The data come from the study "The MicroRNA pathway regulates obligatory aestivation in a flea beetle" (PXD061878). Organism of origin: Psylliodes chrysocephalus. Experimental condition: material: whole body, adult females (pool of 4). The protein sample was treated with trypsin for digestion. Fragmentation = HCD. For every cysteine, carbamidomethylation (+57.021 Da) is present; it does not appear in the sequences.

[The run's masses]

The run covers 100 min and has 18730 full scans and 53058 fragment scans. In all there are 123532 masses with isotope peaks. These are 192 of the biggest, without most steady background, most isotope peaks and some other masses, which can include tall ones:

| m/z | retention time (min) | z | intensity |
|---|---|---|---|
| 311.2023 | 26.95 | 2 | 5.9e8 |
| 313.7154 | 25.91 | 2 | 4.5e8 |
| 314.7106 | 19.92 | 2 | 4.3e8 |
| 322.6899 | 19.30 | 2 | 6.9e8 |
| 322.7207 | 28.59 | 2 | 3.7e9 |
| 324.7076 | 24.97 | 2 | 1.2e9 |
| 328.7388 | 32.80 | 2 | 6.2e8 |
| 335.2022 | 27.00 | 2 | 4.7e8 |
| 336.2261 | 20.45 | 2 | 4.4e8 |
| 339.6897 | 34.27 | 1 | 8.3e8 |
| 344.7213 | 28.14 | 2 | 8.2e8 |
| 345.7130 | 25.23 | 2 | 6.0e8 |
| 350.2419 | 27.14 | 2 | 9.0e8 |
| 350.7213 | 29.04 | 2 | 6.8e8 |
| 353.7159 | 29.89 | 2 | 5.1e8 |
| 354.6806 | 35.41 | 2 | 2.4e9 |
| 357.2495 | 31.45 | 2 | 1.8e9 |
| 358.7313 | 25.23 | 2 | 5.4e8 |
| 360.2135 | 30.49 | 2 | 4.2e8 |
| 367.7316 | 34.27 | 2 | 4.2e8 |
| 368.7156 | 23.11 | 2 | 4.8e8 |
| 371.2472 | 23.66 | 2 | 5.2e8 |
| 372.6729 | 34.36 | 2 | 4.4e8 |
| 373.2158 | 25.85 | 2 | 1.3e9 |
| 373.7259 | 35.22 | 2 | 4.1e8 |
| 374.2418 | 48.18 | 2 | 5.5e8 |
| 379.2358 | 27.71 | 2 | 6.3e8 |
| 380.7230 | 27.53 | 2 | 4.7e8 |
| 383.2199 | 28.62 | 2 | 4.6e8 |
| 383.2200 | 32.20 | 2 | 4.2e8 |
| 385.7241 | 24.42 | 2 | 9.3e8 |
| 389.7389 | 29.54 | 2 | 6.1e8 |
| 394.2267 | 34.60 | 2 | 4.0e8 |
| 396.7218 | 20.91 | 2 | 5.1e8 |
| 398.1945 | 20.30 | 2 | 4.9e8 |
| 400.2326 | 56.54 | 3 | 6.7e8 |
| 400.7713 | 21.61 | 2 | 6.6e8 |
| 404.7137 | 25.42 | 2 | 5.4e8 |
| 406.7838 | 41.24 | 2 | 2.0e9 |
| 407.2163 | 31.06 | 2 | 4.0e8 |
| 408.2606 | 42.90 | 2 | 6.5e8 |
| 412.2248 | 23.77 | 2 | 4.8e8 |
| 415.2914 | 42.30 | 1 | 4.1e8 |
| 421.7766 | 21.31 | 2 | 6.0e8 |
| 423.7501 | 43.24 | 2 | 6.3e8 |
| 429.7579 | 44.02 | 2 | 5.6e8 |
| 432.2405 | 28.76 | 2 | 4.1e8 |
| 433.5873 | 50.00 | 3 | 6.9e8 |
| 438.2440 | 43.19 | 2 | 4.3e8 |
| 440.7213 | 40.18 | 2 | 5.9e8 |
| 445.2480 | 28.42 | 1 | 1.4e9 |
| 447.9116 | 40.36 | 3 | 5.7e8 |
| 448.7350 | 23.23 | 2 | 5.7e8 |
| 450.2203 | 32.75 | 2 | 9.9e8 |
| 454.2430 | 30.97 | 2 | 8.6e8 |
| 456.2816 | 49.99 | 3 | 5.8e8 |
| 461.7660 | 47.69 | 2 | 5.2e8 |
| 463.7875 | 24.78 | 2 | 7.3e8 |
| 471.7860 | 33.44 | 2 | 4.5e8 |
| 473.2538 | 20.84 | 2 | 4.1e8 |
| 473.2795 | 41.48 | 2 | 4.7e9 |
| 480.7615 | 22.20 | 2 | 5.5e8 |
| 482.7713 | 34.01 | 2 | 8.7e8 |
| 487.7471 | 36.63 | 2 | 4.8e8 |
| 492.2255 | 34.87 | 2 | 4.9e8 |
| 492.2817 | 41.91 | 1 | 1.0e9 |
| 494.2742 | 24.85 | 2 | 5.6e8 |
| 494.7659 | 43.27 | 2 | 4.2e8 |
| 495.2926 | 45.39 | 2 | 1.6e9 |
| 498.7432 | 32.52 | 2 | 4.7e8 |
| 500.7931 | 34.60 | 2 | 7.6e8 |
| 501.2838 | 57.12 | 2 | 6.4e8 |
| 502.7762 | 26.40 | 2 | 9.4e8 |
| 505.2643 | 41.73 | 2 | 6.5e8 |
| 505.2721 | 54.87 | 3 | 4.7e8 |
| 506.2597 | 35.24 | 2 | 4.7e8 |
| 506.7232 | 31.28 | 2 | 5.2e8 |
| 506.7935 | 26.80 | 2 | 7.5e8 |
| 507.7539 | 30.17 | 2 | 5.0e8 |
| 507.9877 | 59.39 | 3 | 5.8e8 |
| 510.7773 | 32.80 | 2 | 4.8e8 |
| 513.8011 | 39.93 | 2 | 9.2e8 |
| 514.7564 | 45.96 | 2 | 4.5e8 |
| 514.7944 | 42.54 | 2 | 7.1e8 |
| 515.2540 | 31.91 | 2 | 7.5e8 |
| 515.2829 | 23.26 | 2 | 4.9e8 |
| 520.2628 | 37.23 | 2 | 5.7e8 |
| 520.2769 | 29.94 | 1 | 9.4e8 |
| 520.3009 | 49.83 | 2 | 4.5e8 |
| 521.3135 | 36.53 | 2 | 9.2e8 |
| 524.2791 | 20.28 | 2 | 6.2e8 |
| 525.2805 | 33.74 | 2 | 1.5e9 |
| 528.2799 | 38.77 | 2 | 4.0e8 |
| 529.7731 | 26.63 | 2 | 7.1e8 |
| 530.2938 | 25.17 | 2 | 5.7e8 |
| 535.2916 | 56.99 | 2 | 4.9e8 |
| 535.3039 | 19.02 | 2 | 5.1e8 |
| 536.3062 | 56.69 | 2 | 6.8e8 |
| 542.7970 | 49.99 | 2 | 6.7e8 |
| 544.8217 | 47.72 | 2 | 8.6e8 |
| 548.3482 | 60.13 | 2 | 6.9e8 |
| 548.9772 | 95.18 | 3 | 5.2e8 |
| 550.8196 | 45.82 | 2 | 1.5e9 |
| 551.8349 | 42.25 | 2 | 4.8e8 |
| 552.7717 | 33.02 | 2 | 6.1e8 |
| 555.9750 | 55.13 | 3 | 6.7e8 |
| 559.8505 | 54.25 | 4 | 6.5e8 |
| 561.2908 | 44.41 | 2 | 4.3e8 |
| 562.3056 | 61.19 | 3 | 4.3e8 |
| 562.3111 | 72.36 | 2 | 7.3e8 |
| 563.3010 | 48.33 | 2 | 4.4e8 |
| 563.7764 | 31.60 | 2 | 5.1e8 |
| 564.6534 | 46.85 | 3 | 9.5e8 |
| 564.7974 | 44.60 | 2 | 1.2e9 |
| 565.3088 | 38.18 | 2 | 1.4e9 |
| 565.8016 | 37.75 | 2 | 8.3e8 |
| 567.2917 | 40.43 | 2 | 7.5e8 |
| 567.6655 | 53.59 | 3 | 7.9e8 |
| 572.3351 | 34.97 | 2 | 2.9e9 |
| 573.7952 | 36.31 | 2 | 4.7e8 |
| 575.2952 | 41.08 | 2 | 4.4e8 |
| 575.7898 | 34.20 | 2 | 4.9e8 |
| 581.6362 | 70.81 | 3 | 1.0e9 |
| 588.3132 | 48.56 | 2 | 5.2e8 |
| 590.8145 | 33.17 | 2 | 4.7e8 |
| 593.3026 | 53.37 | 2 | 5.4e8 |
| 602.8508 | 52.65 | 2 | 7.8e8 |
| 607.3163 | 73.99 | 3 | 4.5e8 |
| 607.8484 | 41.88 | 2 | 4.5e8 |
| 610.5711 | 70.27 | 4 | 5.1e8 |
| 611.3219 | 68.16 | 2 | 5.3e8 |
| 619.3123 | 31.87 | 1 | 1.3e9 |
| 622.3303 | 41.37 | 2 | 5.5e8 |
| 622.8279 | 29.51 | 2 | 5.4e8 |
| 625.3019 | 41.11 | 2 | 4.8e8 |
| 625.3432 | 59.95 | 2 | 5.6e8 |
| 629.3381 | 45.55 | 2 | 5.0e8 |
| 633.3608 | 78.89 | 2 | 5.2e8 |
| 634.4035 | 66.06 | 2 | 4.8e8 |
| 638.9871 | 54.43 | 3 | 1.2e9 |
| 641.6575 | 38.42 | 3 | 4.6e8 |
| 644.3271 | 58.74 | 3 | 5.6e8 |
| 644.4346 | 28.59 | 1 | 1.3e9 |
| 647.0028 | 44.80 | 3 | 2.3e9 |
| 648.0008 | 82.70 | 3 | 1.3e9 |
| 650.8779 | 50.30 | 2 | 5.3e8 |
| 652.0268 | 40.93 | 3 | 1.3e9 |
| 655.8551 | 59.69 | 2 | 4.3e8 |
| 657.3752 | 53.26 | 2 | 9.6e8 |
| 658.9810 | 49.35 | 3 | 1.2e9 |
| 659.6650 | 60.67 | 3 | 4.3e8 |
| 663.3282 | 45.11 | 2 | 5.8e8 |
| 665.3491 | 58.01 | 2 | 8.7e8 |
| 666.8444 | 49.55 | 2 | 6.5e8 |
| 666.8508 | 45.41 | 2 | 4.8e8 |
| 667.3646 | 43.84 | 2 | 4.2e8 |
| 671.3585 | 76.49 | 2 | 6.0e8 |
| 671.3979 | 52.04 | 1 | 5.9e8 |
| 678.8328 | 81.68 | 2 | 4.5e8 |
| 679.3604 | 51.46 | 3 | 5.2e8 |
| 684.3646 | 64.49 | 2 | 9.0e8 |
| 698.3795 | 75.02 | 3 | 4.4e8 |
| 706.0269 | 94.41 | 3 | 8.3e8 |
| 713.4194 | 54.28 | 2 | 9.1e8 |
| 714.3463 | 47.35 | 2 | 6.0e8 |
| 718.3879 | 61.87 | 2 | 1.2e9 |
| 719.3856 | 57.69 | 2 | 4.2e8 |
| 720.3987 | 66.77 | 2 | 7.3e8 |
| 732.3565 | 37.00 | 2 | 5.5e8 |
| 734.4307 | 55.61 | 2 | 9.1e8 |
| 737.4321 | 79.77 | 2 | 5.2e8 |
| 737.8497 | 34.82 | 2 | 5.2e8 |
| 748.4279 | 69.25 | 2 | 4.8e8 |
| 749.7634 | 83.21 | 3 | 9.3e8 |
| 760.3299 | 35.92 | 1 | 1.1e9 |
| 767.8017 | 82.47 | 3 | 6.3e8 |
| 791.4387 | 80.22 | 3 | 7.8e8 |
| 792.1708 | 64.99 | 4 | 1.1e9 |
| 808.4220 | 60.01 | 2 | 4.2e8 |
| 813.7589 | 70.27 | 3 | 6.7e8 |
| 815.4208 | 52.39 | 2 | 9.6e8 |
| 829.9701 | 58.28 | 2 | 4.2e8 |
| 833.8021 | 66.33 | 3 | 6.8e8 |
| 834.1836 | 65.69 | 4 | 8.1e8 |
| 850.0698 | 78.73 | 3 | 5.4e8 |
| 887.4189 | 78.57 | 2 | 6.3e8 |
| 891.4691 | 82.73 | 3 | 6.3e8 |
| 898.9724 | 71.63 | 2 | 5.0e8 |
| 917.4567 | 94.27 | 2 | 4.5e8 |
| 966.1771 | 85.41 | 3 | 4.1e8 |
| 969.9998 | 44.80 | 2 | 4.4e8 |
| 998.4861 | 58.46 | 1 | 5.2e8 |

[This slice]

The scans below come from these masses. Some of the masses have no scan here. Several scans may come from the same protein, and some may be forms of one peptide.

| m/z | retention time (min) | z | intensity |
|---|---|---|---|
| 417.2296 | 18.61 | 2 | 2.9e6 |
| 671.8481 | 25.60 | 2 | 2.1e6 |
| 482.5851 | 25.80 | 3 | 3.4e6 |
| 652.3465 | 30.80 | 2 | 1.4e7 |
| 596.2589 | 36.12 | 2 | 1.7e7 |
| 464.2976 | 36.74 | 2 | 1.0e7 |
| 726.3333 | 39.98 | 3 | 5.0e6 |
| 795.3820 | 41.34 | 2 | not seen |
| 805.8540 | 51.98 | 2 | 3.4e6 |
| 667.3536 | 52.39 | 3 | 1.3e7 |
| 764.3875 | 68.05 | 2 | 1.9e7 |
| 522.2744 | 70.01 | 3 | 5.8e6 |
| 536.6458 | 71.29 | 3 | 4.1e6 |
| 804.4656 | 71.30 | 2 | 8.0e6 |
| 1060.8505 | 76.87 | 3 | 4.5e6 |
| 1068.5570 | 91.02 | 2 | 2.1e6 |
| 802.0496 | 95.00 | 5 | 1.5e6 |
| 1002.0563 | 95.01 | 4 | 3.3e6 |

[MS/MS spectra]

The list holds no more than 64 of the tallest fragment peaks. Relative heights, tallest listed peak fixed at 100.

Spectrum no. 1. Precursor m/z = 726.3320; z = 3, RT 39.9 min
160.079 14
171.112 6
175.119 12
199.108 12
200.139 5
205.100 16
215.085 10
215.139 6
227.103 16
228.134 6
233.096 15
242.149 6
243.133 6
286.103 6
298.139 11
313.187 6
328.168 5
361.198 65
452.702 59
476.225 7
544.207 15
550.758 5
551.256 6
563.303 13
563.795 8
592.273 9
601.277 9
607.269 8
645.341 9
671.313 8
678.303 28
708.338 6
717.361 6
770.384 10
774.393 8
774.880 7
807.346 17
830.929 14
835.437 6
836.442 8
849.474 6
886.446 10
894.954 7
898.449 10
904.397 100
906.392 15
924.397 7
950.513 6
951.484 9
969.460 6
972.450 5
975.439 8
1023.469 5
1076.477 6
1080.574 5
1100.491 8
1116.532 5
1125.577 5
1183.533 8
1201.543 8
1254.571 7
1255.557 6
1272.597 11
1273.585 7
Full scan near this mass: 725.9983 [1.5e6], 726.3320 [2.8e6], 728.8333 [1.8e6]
Possible identities:
* MTLTSHVQSDTAPEAMDWR selected as M+1, probability 99%
Protein: Uncharacterized protein (PSYICH_LOCUS10087, A0A9P0GHP2)
Fragment annotation:
ion	m/z
y_1	175.119
internal-PE-CO	199.108
internal-VQ-CO	200.139
a_2	205.100
b_2-H2O	215.085
internal-TL	215.139
internal-PE	227.103
internal-VQ	228.134
b_2	233.096
internal-APE	298.139
b_3-H2O	328.168
y_2	361.198
y_7^2	452.702
y_3	476.225
internal-PEAMD	544.207
b_10^2	550.758
b_10^2 isotope	551.256
b_11-H2O^2	592.273
b_11^2	601.277
y_4	607.269
b_6	671.313
y_5	678.303
b_7	770.384
y_6	807.346
b_8	898.449
y_7	904.397
y_17^2	972.450
y_8	975.439
y_9	1076.477
b_10	1100.491
b_11-H2O	1183.533
b_11	1201.543
b_12-H2O	1254.571
b_12-NH3	1255.557
b_12	1272.597

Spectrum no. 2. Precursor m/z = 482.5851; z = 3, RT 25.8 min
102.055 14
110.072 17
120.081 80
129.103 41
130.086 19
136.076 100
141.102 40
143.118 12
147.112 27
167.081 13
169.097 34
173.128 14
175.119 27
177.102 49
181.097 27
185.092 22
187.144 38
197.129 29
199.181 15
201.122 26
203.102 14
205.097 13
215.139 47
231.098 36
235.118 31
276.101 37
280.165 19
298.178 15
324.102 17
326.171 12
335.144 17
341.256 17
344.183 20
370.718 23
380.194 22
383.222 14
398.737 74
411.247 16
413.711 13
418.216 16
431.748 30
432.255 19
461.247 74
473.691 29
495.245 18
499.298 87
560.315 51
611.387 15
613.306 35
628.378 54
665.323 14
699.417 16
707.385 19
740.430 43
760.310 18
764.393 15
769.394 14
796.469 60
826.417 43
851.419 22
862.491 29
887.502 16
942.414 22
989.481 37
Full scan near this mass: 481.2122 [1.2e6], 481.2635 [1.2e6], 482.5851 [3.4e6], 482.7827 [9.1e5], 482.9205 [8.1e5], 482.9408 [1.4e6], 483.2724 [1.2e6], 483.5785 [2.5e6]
Possible identities:
* ITEIYGGVSDVHR, probability 99%
Protein: Short-chain specific acyl-CoA dehydrogenase, mitochondrial (PSYICH_LOCUS5072, A0A9P0CPT1)
Fragment annotation:
ion	m/z
imm. E	102.055
imm. H	110.072
imm. Y	136.076
y_1	175.119
a_2	187.144
b_2-H2O	197.129
b_2	215.139
b_3-H2O	326.171
b_3	344.183
y_3	411.247
y_8^2	413.711
y_9^2	495.245
y_5	613.306
y_7	769.394
y_8	826.417
y_9	989.481

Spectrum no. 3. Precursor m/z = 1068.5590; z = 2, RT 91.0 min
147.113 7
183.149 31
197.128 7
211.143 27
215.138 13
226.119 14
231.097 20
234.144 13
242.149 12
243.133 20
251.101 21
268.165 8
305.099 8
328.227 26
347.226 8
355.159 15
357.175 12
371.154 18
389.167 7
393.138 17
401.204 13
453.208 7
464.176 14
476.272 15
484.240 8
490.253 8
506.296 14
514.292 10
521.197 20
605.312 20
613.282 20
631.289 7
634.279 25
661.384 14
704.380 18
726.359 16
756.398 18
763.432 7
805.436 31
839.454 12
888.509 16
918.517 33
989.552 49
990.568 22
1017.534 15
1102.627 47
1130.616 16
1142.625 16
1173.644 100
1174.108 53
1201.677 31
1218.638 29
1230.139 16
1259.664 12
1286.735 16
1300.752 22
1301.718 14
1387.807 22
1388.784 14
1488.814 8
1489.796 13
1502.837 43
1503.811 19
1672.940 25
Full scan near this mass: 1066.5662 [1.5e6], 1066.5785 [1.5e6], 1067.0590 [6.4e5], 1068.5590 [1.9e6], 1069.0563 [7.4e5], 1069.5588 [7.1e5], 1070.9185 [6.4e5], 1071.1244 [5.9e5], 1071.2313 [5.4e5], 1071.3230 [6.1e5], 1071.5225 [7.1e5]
Possible identities:
* DYGGAGLDTLALALTVEEISK, probability 99%
Protein: Short-chain specific acyl-CoA dehydrogenase, mitochondrial (PSYICH_LOCUS5072, A0A9P0CPT1)
Fragment annotation:
ion	m/z
y_1	147.113
y_2	234.144
internal-AGL	242.149
a_2	251.101
y_3	347.226
internal-AGLD	357.175
b_4	393.138
internal-DTLA	401.204
b_5	464.176
y_4	476.272
b_6	521.197
y_5	605.312
b_7	634.279
y_6	704.380
y_7	805.436
y_8	918.517
y_9	989.552
y_10	1102.627
y_12	1286.735
y_13	1387.807
y_14	1502.837
y_16	1672.940

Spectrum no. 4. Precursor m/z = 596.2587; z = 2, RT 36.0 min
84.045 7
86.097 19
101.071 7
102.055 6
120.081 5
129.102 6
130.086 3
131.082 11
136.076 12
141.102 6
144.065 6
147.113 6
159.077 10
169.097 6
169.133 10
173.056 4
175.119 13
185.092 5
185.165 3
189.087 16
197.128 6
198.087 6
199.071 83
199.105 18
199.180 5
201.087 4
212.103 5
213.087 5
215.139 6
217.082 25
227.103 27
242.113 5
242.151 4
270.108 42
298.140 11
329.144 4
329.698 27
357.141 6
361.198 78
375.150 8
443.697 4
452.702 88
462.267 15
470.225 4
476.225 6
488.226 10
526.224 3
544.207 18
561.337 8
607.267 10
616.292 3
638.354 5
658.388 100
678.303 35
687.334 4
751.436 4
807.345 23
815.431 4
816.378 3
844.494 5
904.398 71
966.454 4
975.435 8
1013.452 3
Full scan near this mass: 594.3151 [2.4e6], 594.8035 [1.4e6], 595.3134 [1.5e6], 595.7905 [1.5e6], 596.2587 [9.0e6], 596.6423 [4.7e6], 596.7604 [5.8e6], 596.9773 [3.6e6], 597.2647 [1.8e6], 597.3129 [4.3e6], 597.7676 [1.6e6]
Possible identities:
* DTAPEAMDWR, probability 99%
Protein: Uncharacterized protein (PSYICH_LOCUS10087, A0A9P0GHP2)
Fragment annotation:
ion	m/z
imm. E-H2O	84.045
imm. E	102.055
internal-AP-CO	141.102
internal-AP	169.097
y_1	175.119
a_2	189.087
b_2-H2O	199.071
internal-EA	201.087
b_2	217.082
internal-PE	227.103
b_3-H2O	270.108
internal-APE	298.140
y_2	361.198
y_7-H2O^2	443.697
y_7^2	452.702
y_3	476.225
y_8^2	488.226
internal-PEAMD	544.207
y_4	607.267
y_5	678.303
y_6	807.345
y_7	904.398
y_8	975.435

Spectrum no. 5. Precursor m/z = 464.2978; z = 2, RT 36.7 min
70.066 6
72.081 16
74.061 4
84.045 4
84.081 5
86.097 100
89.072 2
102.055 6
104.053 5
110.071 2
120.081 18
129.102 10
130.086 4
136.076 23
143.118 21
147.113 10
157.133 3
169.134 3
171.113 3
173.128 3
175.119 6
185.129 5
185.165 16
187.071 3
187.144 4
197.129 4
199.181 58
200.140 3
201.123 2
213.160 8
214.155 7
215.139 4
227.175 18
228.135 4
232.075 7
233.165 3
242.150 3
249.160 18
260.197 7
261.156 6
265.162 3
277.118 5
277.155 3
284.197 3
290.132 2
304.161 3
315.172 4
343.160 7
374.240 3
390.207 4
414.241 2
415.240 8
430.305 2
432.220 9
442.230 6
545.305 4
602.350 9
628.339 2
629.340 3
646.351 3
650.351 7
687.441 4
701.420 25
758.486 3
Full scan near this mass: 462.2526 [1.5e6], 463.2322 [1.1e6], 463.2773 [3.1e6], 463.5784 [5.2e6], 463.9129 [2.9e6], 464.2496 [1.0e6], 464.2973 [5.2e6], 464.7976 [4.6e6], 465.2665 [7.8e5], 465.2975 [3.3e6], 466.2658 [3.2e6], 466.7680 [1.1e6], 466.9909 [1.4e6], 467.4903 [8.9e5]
Possible identities:
* LIVGDAVIK, probability 75%
Protein: Short-chain specific acyl-CoA dehydrogenase, mitochondrial (PSYICH_LOCUS5072, A0A9P0CPT1), if the peptide is right
Fragment annotation:
ion	m/z
imm. V	72.081
imm. K-NH3	84.081
imm. L/I	86.097
y_1-H2O	129.102
y_1-NH3	130.086
internal-AV-CO	143.118
y_1	147.113
internal-AV	171.113
internal-DA	187.071
a_2	199.181
b_2	227.175
y_2	260.197
internal-VGDA	343.160
y_4	430.305
y_6	602.350
y_7	701.420
Probably mixed in: VIACIGETLQER/3 at m/z 463.58, with y_1 175.119, b_2 213.160, b_3 284.197, y_2 304.161, y_3 432.220, y_4 545.305, y_5 646.351

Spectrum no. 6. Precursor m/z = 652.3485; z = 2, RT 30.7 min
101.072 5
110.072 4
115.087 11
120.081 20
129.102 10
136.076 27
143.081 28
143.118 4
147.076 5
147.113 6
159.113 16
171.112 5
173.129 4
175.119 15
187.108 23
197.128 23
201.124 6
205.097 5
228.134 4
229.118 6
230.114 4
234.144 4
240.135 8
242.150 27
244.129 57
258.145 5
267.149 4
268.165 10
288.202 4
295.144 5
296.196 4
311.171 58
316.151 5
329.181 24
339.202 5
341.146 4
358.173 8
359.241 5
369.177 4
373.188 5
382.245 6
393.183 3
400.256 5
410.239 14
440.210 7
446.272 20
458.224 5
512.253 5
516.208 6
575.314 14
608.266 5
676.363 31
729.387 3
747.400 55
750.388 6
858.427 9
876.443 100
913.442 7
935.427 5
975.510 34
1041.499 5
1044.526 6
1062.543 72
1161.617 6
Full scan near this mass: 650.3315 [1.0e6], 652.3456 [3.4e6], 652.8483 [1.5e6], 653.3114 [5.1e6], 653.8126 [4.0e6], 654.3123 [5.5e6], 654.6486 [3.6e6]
Possible identities:
* AAVSVEATESALR, probability 99%
Protein: a variant or close relative of Uncharacterized protein (PSYICH_LOCUS10087, A0A9P0GHP2)
Fragment annotation:
ion	m/z
a_2	115.087
b_2	143.081
internal-AV-CO	143.118
internal-VS-CO	159.113
internal-AV	171.112
y_1	175.119
internal-VS	187.108
internal-VE-CO	201.124
internal-VE	229.118
internal-AVS-H2O	240.135
b_3	242.150
internal-AVS	258.145
y_2	288.202
b_4-H2O	311.171
internal-SVE	316.151
b_4	329.181
y_3	359.241
b_5-H2O	410.239
y_4	446.272
y_5	575.314
y_6	676.363
y_7	747.400
b_9	858.427
y_8	876.443
y_9	975.510
y_10-H2O	1044.526
y_10	1062.543
y_11	1161.617

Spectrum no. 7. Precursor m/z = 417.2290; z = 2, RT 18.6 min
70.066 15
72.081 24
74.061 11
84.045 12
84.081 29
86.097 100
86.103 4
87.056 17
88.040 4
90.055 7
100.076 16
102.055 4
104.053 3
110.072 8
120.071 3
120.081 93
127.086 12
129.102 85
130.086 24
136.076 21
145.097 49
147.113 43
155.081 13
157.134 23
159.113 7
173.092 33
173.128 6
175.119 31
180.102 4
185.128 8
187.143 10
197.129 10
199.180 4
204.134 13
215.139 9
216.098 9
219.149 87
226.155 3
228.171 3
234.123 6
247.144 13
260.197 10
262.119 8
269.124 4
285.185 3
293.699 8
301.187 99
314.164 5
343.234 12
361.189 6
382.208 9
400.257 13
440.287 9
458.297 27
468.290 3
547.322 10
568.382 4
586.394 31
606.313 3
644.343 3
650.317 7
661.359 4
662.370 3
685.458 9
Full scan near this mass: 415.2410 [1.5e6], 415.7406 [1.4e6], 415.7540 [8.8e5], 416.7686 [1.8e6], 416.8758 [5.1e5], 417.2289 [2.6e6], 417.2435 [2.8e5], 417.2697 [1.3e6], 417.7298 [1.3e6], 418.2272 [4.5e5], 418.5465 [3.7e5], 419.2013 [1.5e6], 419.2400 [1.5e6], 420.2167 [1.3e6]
Possible identities: no confident match

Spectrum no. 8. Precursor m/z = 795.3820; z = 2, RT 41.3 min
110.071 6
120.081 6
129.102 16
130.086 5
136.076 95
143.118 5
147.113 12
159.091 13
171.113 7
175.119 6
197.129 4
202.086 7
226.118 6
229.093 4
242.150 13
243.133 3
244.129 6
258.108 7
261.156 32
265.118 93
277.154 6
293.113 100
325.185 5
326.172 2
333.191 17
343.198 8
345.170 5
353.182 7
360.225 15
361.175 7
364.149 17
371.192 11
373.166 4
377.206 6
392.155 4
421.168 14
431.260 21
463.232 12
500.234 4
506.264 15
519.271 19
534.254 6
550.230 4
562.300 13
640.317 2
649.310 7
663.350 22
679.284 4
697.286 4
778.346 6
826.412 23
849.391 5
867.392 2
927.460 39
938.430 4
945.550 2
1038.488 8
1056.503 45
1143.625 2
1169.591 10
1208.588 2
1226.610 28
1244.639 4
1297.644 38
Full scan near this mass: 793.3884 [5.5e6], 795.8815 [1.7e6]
Possible identities:
* YEAGLETYTMAVNK, probability 99%
Protein: Uncharacterized protein (PSYICH_LOCUS10087, A0A9P0GHP2)
Fragment annotation:
ion	m/z
y_1-H2O	129.102
y_1-NH3	130.086
imm. Y	136.076
internal-GL-CO	143.118
y_1	147.113
internal-GL	171.113
internal-AGL	242.150
internal-LE	243.133
y_2-NH3	244.129
internal-EAG	258.108
y_2	261.156
a_2	265.118
b_2	293.113
y_3-NH3	343.198
y_3	360.225
b_3	364.149
internal-EAGL	371.192
b_4	421.168
y_4	431.260
a_5	506.264
b_5	534.254
y_5	562.300
y_12-H2O^2	640.317
y_6	663.350
y_7	826.412
y_8	927.460
y_9-H2O	1038.488
y_9	1056.503
y_10	1169.591
y_11-H2O	1208.588
y_11	1226.610
y_12	1297.644

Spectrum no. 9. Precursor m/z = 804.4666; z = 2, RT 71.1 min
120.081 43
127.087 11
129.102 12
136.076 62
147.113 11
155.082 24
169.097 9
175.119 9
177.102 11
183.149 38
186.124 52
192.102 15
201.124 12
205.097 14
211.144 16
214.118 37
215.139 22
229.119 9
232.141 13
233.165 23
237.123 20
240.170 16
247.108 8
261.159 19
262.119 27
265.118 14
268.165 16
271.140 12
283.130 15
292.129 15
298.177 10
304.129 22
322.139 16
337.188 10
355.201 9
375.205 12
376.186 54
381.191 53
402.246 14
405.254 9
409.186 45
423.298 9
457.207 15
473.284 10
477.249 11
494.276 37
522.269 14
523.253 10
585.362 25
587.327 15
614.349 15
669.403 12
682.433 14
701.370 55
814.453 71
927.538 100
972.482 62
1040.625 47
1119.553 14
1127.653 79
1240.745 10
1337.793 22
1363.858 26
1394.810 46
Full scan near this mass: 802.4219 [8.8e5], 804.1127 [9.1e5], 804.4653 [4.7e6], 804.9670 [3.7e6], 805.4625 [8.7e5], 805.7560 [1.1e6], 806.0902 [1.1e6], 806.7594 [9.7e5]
Possible identities:
* NVGPISILINNAGLGR, probability 99%
Protein: Farnesol dehydrogenase (PSYICH_LOCUS12288, A0A9P0D4U3)
Fragment annotation:
ion	m/z
y_1	175.119
a_2	186.124
b_2	214.118
y_2	232.141
internal-GPI	268.165
b_3	271.140
internal-PIS	298.177
y_4	402.246
y_5	473.284
y_6	587.327
y_13^2	669.403
y_7	701.370
y_8	814.453
y_9	927.538
y_10	1040.625
y_11	1127.653
y_12	1240.745
y_13	1337.793
y_14	1394.810

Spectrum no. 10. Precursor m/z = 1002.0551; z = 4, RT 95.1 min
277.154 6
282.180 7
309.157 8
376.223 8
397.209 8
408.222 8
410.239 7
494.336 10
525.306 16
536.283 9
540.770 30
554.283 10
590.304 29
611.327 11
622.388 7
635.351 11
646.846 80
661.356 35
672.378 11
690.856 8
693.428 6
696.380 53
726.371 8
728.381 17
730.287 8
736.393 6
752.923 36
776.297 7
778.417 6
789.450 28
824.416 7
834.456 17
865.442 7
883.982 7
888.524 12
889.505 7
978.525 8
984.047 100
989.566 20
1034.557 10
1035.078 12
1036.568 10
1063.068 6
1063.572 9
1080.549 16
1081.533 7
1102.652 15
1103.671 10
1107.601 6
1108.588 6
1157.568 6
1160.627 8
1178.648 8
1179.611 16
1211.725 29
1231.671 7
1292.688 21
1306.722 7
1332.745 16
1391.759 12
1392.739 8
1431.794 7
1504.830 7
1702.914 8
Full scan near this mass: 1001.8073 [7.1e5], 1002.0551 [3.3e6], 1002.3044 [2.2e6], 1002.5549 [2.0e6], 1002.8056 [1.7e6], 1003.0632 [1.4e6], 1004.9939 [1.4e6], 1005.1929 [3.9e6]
Possible identities:
* IVPALQAEDVANAVLYVLGTPPNVQVTELTVKPLGEFV selected as M+1, probability 85%
Protein: Farnesol dehydrogenase (PSYICH_LOCUS12288, A0A9P0D4U3)
Fragment annotation:
ion	m/z
internal-PAL	282.180
internal-PPN	309.157
internal-VLY	376.223
internal-PLGE	397.209
internal-PPNV	408.222
internal-PALQ	410.239
b_5	494.336
internal-PPNVQ	536.283
b_6	622.388
internal-PPNVQV	635.351
y_6	661.356
b_7	693.428
y_7	789.450
y_8	888.524
y_18^2	984.047
y_9	989.566
y_19^2	1034.557
b_10	1036.568
y_20^2	1063.068
y_20^2 isotope	1063.572
y_10	1102.652
b_11	1107.601
y_22-NH3^2	1160.627
y_11	1231.671
b_13	1292.688
y_12	1332.745
b_14	1391.759
y_13	1431.794
b_15	1504.830

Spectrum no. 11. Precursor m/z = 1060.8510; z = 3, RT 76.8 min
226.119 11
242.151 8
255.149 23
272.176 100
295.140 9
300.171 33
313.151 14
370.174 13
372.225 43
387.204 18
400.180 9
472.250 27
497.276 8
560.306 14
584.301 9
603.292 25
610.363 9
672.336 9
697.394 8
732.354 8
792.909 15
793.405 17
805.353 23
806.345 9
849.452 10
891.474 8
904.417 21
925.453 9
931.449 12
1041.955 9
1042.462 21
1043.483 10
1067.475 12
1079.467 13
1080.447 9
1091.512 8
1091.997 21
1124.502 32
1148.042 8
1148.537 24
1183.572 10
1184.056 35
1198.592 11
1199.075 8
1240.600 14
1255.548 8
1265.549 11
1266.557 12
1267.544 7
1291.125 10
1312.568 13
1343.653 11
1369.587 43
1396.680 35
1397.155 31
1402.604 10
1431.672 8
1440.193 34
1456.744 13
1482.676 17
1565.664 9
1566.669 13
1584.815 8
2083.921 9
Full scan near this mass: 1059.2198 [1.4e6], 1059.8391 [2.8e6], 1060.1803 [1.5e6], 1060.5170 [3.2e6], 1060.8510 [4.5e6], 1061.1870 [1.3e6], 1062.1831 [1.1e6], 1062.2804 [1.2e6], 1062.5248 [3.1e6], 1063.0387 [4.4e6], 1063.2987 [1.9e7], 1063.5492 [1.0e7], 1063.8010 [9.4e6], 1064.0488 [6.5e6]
Possible identities:
* LAASEASTFVTHGAIQILGGMGYVSDMPAER selected as M+1, probability 90%
Protein: Short-chain specific acyl-CoA dehydrogenase, mitochondrial (PSYICH_LOCUS5072, A0A9P0CPT1)
Fragment annotation:
ion	m/z
internal-GAI	242.151
y_4	472.250
y_5	603.292
b_14^2	672.336
b_16^2	792.909
b_16^2 isotope	793.405
y_7	805.353
b_17^2	849.452
y_8	904.417
y_9	1067.475
y_10	1124.502
y_11	1255.548
y_12	1312.568
b_14	1343.653
y_13	1369.587
b_15	1456.744
y_14	1482.676
b_16	1584.815

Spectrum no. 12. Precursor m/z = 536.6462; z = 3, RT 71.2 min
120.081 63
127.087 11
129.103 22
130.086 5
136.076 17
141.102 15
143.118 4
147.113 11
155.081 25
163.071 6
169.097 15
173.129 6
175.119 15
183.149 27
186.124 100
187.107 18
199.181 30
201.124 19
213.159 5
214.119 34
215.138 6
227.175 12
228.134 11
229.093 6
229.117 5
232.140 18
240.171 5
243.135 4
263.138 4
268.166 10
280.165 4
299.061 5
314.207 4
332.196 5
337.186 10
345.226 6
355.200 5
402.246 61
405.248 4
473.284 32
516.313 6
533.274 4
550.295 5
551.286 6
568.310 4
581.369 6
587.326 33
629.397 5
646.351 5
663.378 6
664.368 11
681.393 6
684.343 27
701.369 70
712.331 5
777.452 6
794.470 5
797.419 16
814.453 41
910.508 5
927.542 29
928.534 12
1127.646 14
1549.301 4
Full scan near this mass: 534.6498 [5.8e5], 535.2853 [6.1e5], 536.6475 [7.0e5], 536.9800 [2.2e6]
The same neutral mass as scan 9, in a different charge state and at about the same time. Recurring here: scan 9's y_2, y_4, y_5, y_6, y_7, y_8, y_9 and y_11.
Possible identities:
* NVGPISILINNAGLGR, probability 99%
Protein: Farnesol dehydrogenase (PSYICH_LOCUS12288, A0A9P0D4U3)
Fragment annotation:
ion	m/z
internal-GP-CO	127.087
internal-GP	155.081
internal-IS-CO	173.129
y_1	175.119
a_2	186.124
internal-IL-CO	199.181
internal-IS	201.124
b_2	214.119
internal-IL	227.175
internal-IN	228.134
internal-NN	229.093
y_2	232.140
internal-GPI	268.166
internal-ISI	314.207
y_3	345.226
internal-GPIS	355.200
y_4	402.246
y_5	473.284
b_6-H2O	550.295
b_6-NH3	551.286
b_6	568.310
y_6	587.326
b_7-H2O	663.378
b_7-NH3	664.368
b_7	681.393
y_7-NH3	684.343
y_7	701.369
b_8-NH3	777.452
b_8	794.470
y_8-NH3	797.419
y_8	814.453
y_9-NH3	910.508
y_9	927.542
y_11	1127.646

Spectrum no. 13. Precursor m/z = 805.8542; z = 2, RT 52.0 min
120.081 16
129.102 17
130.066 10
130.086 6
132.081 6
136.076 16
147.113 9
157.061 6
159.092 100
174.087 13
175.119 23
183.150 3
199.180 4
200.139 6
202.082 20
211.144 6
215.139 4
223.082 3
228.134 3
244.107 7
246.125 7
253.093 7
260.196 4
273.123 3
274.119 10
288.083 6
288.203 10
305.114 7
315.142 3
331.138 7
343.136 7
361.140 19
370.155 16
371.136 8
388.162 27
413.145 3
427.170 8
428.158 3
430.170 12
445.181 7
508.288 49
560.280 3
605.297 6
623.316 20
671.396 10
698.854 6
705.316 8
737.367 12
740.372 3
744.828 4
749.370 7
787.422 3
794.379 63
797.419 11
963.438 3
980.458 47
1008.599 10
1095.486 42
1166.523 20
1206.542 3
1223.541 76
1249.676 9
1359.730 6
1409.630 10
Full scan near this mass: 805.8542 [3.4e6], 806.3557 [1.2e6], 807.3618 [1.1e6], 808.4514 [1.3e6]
Possible identities:
* NSWGADWGNN[+0.9840]GYIR, probability 99%
Protein: a variant or close relative of Uncharacterized protein (PSYICH_LOCUS10087, A0A9P0GHP2)
Fragment annotation:
ion	m/z
imm. Y	136.076
imm. W	159.092
a_2	174.087
y_1	175.119
b_2	202.082
internal-WG	244.107
internal-SW-CO	246.125
internal-SW	274.119
y_2	288.203
internal-WGA	315.142
internal-SWG	331.138
b_3-H2O	370.155
b_3-NH3	371.136
b_3	388.162
b_4-H2O	427.170
b_4-NH3	428.158
internal-WGAD	430.170
b_4	445.181
y_4	508.288
y_5	623.316
y_12^2	705.316
y_7	794.379
y_8-NH3	963.438
y_8	980.458
y_9	1095.486
y_10	1166.523
y_11	1223.541
y_12	1409.630

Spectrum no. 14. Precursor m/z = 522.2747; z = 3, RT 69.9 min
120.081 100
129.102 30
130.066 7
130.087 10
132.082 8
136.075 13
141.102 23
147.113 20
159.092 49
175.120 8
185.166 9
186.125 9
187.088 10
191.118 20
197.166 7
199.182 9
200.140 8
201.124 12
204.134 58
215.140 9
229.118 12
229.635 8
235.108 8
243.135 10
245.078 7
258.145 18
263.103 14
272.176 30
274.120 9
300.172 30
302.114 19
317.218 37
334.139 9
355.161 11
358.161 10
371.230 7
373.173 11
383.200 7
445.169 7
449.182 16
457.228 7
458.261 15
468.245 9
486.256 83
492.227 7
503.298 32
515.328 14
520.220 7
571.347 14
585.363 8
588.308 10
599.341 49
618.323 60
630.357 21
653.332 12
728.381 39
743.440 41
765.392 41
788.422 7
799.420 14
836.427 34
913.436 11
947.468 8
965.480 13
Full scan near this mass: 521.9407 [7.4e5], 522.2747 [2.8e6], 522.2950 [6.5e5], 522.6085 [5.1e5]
Possible identities:
* KEDILEAFDWIGK selected as M+1, probability 99%
Protein: Farnesol dehydrogenase (PSYICH_LOCUS12288, A0A9P0D4U3)
Fragment annotation:
ion	m/z
imm. F	120.081
y_1-H2O	129.102
y_1-NH3	130.087
y_1	147.113
imm. W	159.092
y_2-H2O	186.125
b_3^2	187.088
internal-DI-CO	201.124
y_2	204.134
internal-LE-CO	215.140
internal-DI	229.118
internal-FD-CO	235.108
internal-LE	243.135
internal-ED	245.078
b_2	258.145
internal-FD	263.103
internal-DW-CO	274.120
b_5^2	300.172
internal-DW	302.114
y_3	317.218
internal-AFD	334.139
b_3-H2O	355.161
internal-EDI	358.161
b_3	373.173
y_6^2	383.200
internal-FDW	449.182
a_4	458.261
b_4-H2O	468.245
b_4	486.256
y_4	503.298
internal-AFDW	520.220
a_5	571.347
b_5	599.341
y_5	618.323
b_6	728.381
y_6	765.392
b_7	799.420
y_7	836.427
y_8-H2O	947.468
y_8	965.480

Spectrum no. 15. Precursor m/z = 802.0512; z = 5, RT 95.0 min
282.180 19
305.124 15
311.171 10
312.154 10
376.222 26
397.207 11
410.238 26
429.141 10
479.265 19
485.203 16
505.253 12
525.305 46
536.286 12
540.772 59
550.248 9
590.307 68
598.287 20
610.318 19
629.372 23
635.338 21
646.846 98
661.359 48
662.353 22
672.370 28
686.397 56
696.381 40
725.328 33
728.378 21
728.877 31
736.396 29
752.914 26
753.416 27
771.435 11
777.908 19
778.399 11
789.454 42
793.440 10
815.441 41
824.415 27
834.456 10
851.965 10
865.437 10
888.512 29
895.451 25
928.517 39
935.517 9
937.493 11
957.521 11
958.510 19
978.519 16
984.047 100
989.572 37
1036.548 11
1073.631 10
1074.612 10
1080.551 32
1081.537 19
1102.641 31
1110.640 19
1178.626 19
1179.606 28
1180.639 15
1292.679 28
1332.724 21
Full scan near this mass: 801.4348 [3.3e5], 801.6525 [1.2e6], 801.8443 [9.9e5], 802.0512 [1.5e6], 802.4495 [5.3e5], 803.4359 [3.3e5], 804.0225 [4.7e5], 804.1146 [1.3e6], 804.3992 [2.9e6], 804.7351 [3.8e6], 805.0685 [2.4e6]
Possible identities:
* IVPALQAEDVANAVLYVLGTPPNVQVTELTVKPLGEFV selected as M+2, probability 90%
Protein: Farnesol dehydrogenase (PSYICH_LOCUS12288, A0A9P0D4U3)
Fragment annotation:
ion	m/z
internal-PAL	282.180
internal-PNV	311.171
internal-VLY	376.222
internal-PLGE	397.207
internal-PALQ	410.238
internal-PALQAE	610.318
y_6	661.359
y_7-H2O	771.435
y_7	789.454
y_8	888.512
y_17^2	935.517
b_9	937.493
y_18^2	984.047
y_9	989.572
b_10	1036.548
y_10	1102.641
b_13	1292.679
y_12	1332.724

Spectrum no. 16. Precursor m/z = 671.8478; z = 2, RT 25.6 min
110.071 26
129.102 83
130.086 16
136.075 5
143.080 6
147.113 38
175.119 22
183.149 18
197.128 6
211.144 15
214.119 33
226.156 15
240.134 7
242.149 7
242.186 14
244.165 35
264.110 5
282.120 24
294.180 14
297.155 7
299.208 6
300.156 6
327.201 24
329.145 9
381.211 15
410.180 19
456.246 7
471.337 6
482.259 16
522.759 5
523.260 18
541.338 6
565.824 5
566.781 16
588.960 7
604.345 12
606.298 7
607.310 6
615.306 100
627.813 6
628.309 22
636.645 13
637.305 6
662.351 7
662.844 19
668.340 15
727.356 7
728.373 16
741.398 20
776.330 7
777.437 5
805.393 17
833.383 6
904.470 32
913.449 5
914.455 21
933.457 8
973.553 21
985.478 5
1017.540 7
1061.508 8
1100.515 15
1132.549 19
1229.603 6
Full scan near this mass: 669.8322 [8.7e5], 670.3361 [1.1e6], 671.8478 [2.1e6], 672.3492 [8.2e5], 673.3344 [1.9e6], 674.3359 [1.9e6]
Possible identities:
* LPAQQHWTSFK, probability 99%
Protein: Uncharacterized protein (PSYICH_LOCUS10087, A0A9P0GHP2)
Fragment annotation:
ion	m/z
imm. H	110.071
y_1-H2O	129.102
y_1-NH3	130.086
y_1	147.113
a_2	183.149
b_2	211.144
y_2	294.180
internal-PAQ	297.155
y_3	381.211
y_4	482.259
y_9^2	566.781
y_10-H2O^2	606.298
y_10^2	615.306
p-H2O^2	662.844
y_5	668.340
y_6	805.393
y_7	933.457
y_8	1061.508
y_9	1132.549
y_10	1229.603

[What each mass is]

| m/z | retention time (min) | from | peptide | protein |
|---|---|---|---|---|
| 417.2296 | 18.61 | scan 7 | unlabelled | - |
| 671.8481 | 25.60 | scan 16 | LPAQQHWTSFK | Uncharacterized protein (A0A9P0GHP2) |
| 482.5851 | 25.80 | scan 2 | ITEIYGGVSDVHR | Short-chain specific acyl-CoA dehydrogenase, mitochondrial (A0A9P0CPT1) |
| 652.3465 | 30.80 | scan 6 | AAVSVEATESALR | a variant or close relative of Uncharacterized protein (A0A9P0GHP2) |
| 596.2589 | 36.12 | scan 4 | DTAPEAMDWR | Uncharacterized protein (A0A9P0GHP2) |
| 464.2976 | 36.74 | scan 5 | LIVGDAVIK (uncertain) | Short-chain specific acyl-CoA dehydrogenase, mitochondrial (A0A9P0CPT1), if the peptide is right |
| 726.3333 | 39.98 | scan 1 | MTLTSHVQSDTAPEAMDWR selected as M+1 | Uncharacterized protein (A0A9P0GHP2) |
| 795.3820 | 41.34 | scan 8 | YEAGLETYTMAVNK | Uncharacterized protein (A0A9P0GHP2) |
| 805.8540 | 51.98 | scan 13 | NSWGADWGNN[+0.9840]GYIR | a variant or close relative of Uncharacterized protein (A0A9P0GHP2) |
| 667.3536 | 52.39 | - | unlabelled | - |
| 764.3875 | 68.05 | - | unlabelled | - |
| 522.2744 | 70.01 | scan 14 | KEDILEAFDWIGK selected as M+1 | Farnesol dehydrogenase (A0A9P0D4U3) |
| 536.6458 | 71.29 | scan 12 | NVGPISILINNAGLGR | Farnesol dehydrogenase (A0A9P0D4U3) |
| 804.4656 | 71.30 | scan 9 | NVGPISILINNAGLGR | Farnesol dehydrogenase (A0A9P0D4U3) |
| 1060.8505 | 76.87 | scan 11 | LAASEASTFVTHGAIQILGGMGYVSDMPAER selected as M+1 | Short-chain specific acyl-CoA dehydrogenase, mitochondrial (A0A9P0CPT1) |
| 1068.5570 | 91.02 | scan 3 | DYGGAGLDTLALALTVEEISK | Short-chain specific acyl-CoA dehydrogenase, mitochondrial (A0A9P0CPT1) |
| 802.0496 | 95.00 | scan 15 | IVPALQAEDVANAVLYVLGTPPNVQVTELTVKPLGEFV selected as M+2 | Farnesol dehydrogenase (A0A9P0D4U3) |
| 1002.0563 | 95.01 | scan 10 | IVPALQAEDVANAVLYVLGTPPNVQVTELTVKPLGEFV selected as M+1 | Farnesol dehydrogenase (A0A9P0D4U3) |

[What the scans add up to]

- Scans 1, 4, 6, 8, 13 and 16: 6 peptides of Uncharacterized protein (PSYICH_LOCUS10087, A0A9P0GHP2) or of its close relatives.
- Scans 2, 3 and 11: 3 peptides of Short-chain specific acyl-CoA dehydrogenase, mitochondrial (PSYICH_LOCUS5072, A0A9P0CPT1). These scans cover residues 81-101, 344-374 and 381-393 of its 407 residues. Scan 5 may belong here too.
- Scans 9, 10, 12, 14 and 15: 3 peptides of Farnesol dehydrogenase (PSYICH_LOCUS12288, A0A9P0D4U3). These scans cover residues 67-95 and 215-252 of its 252 residues.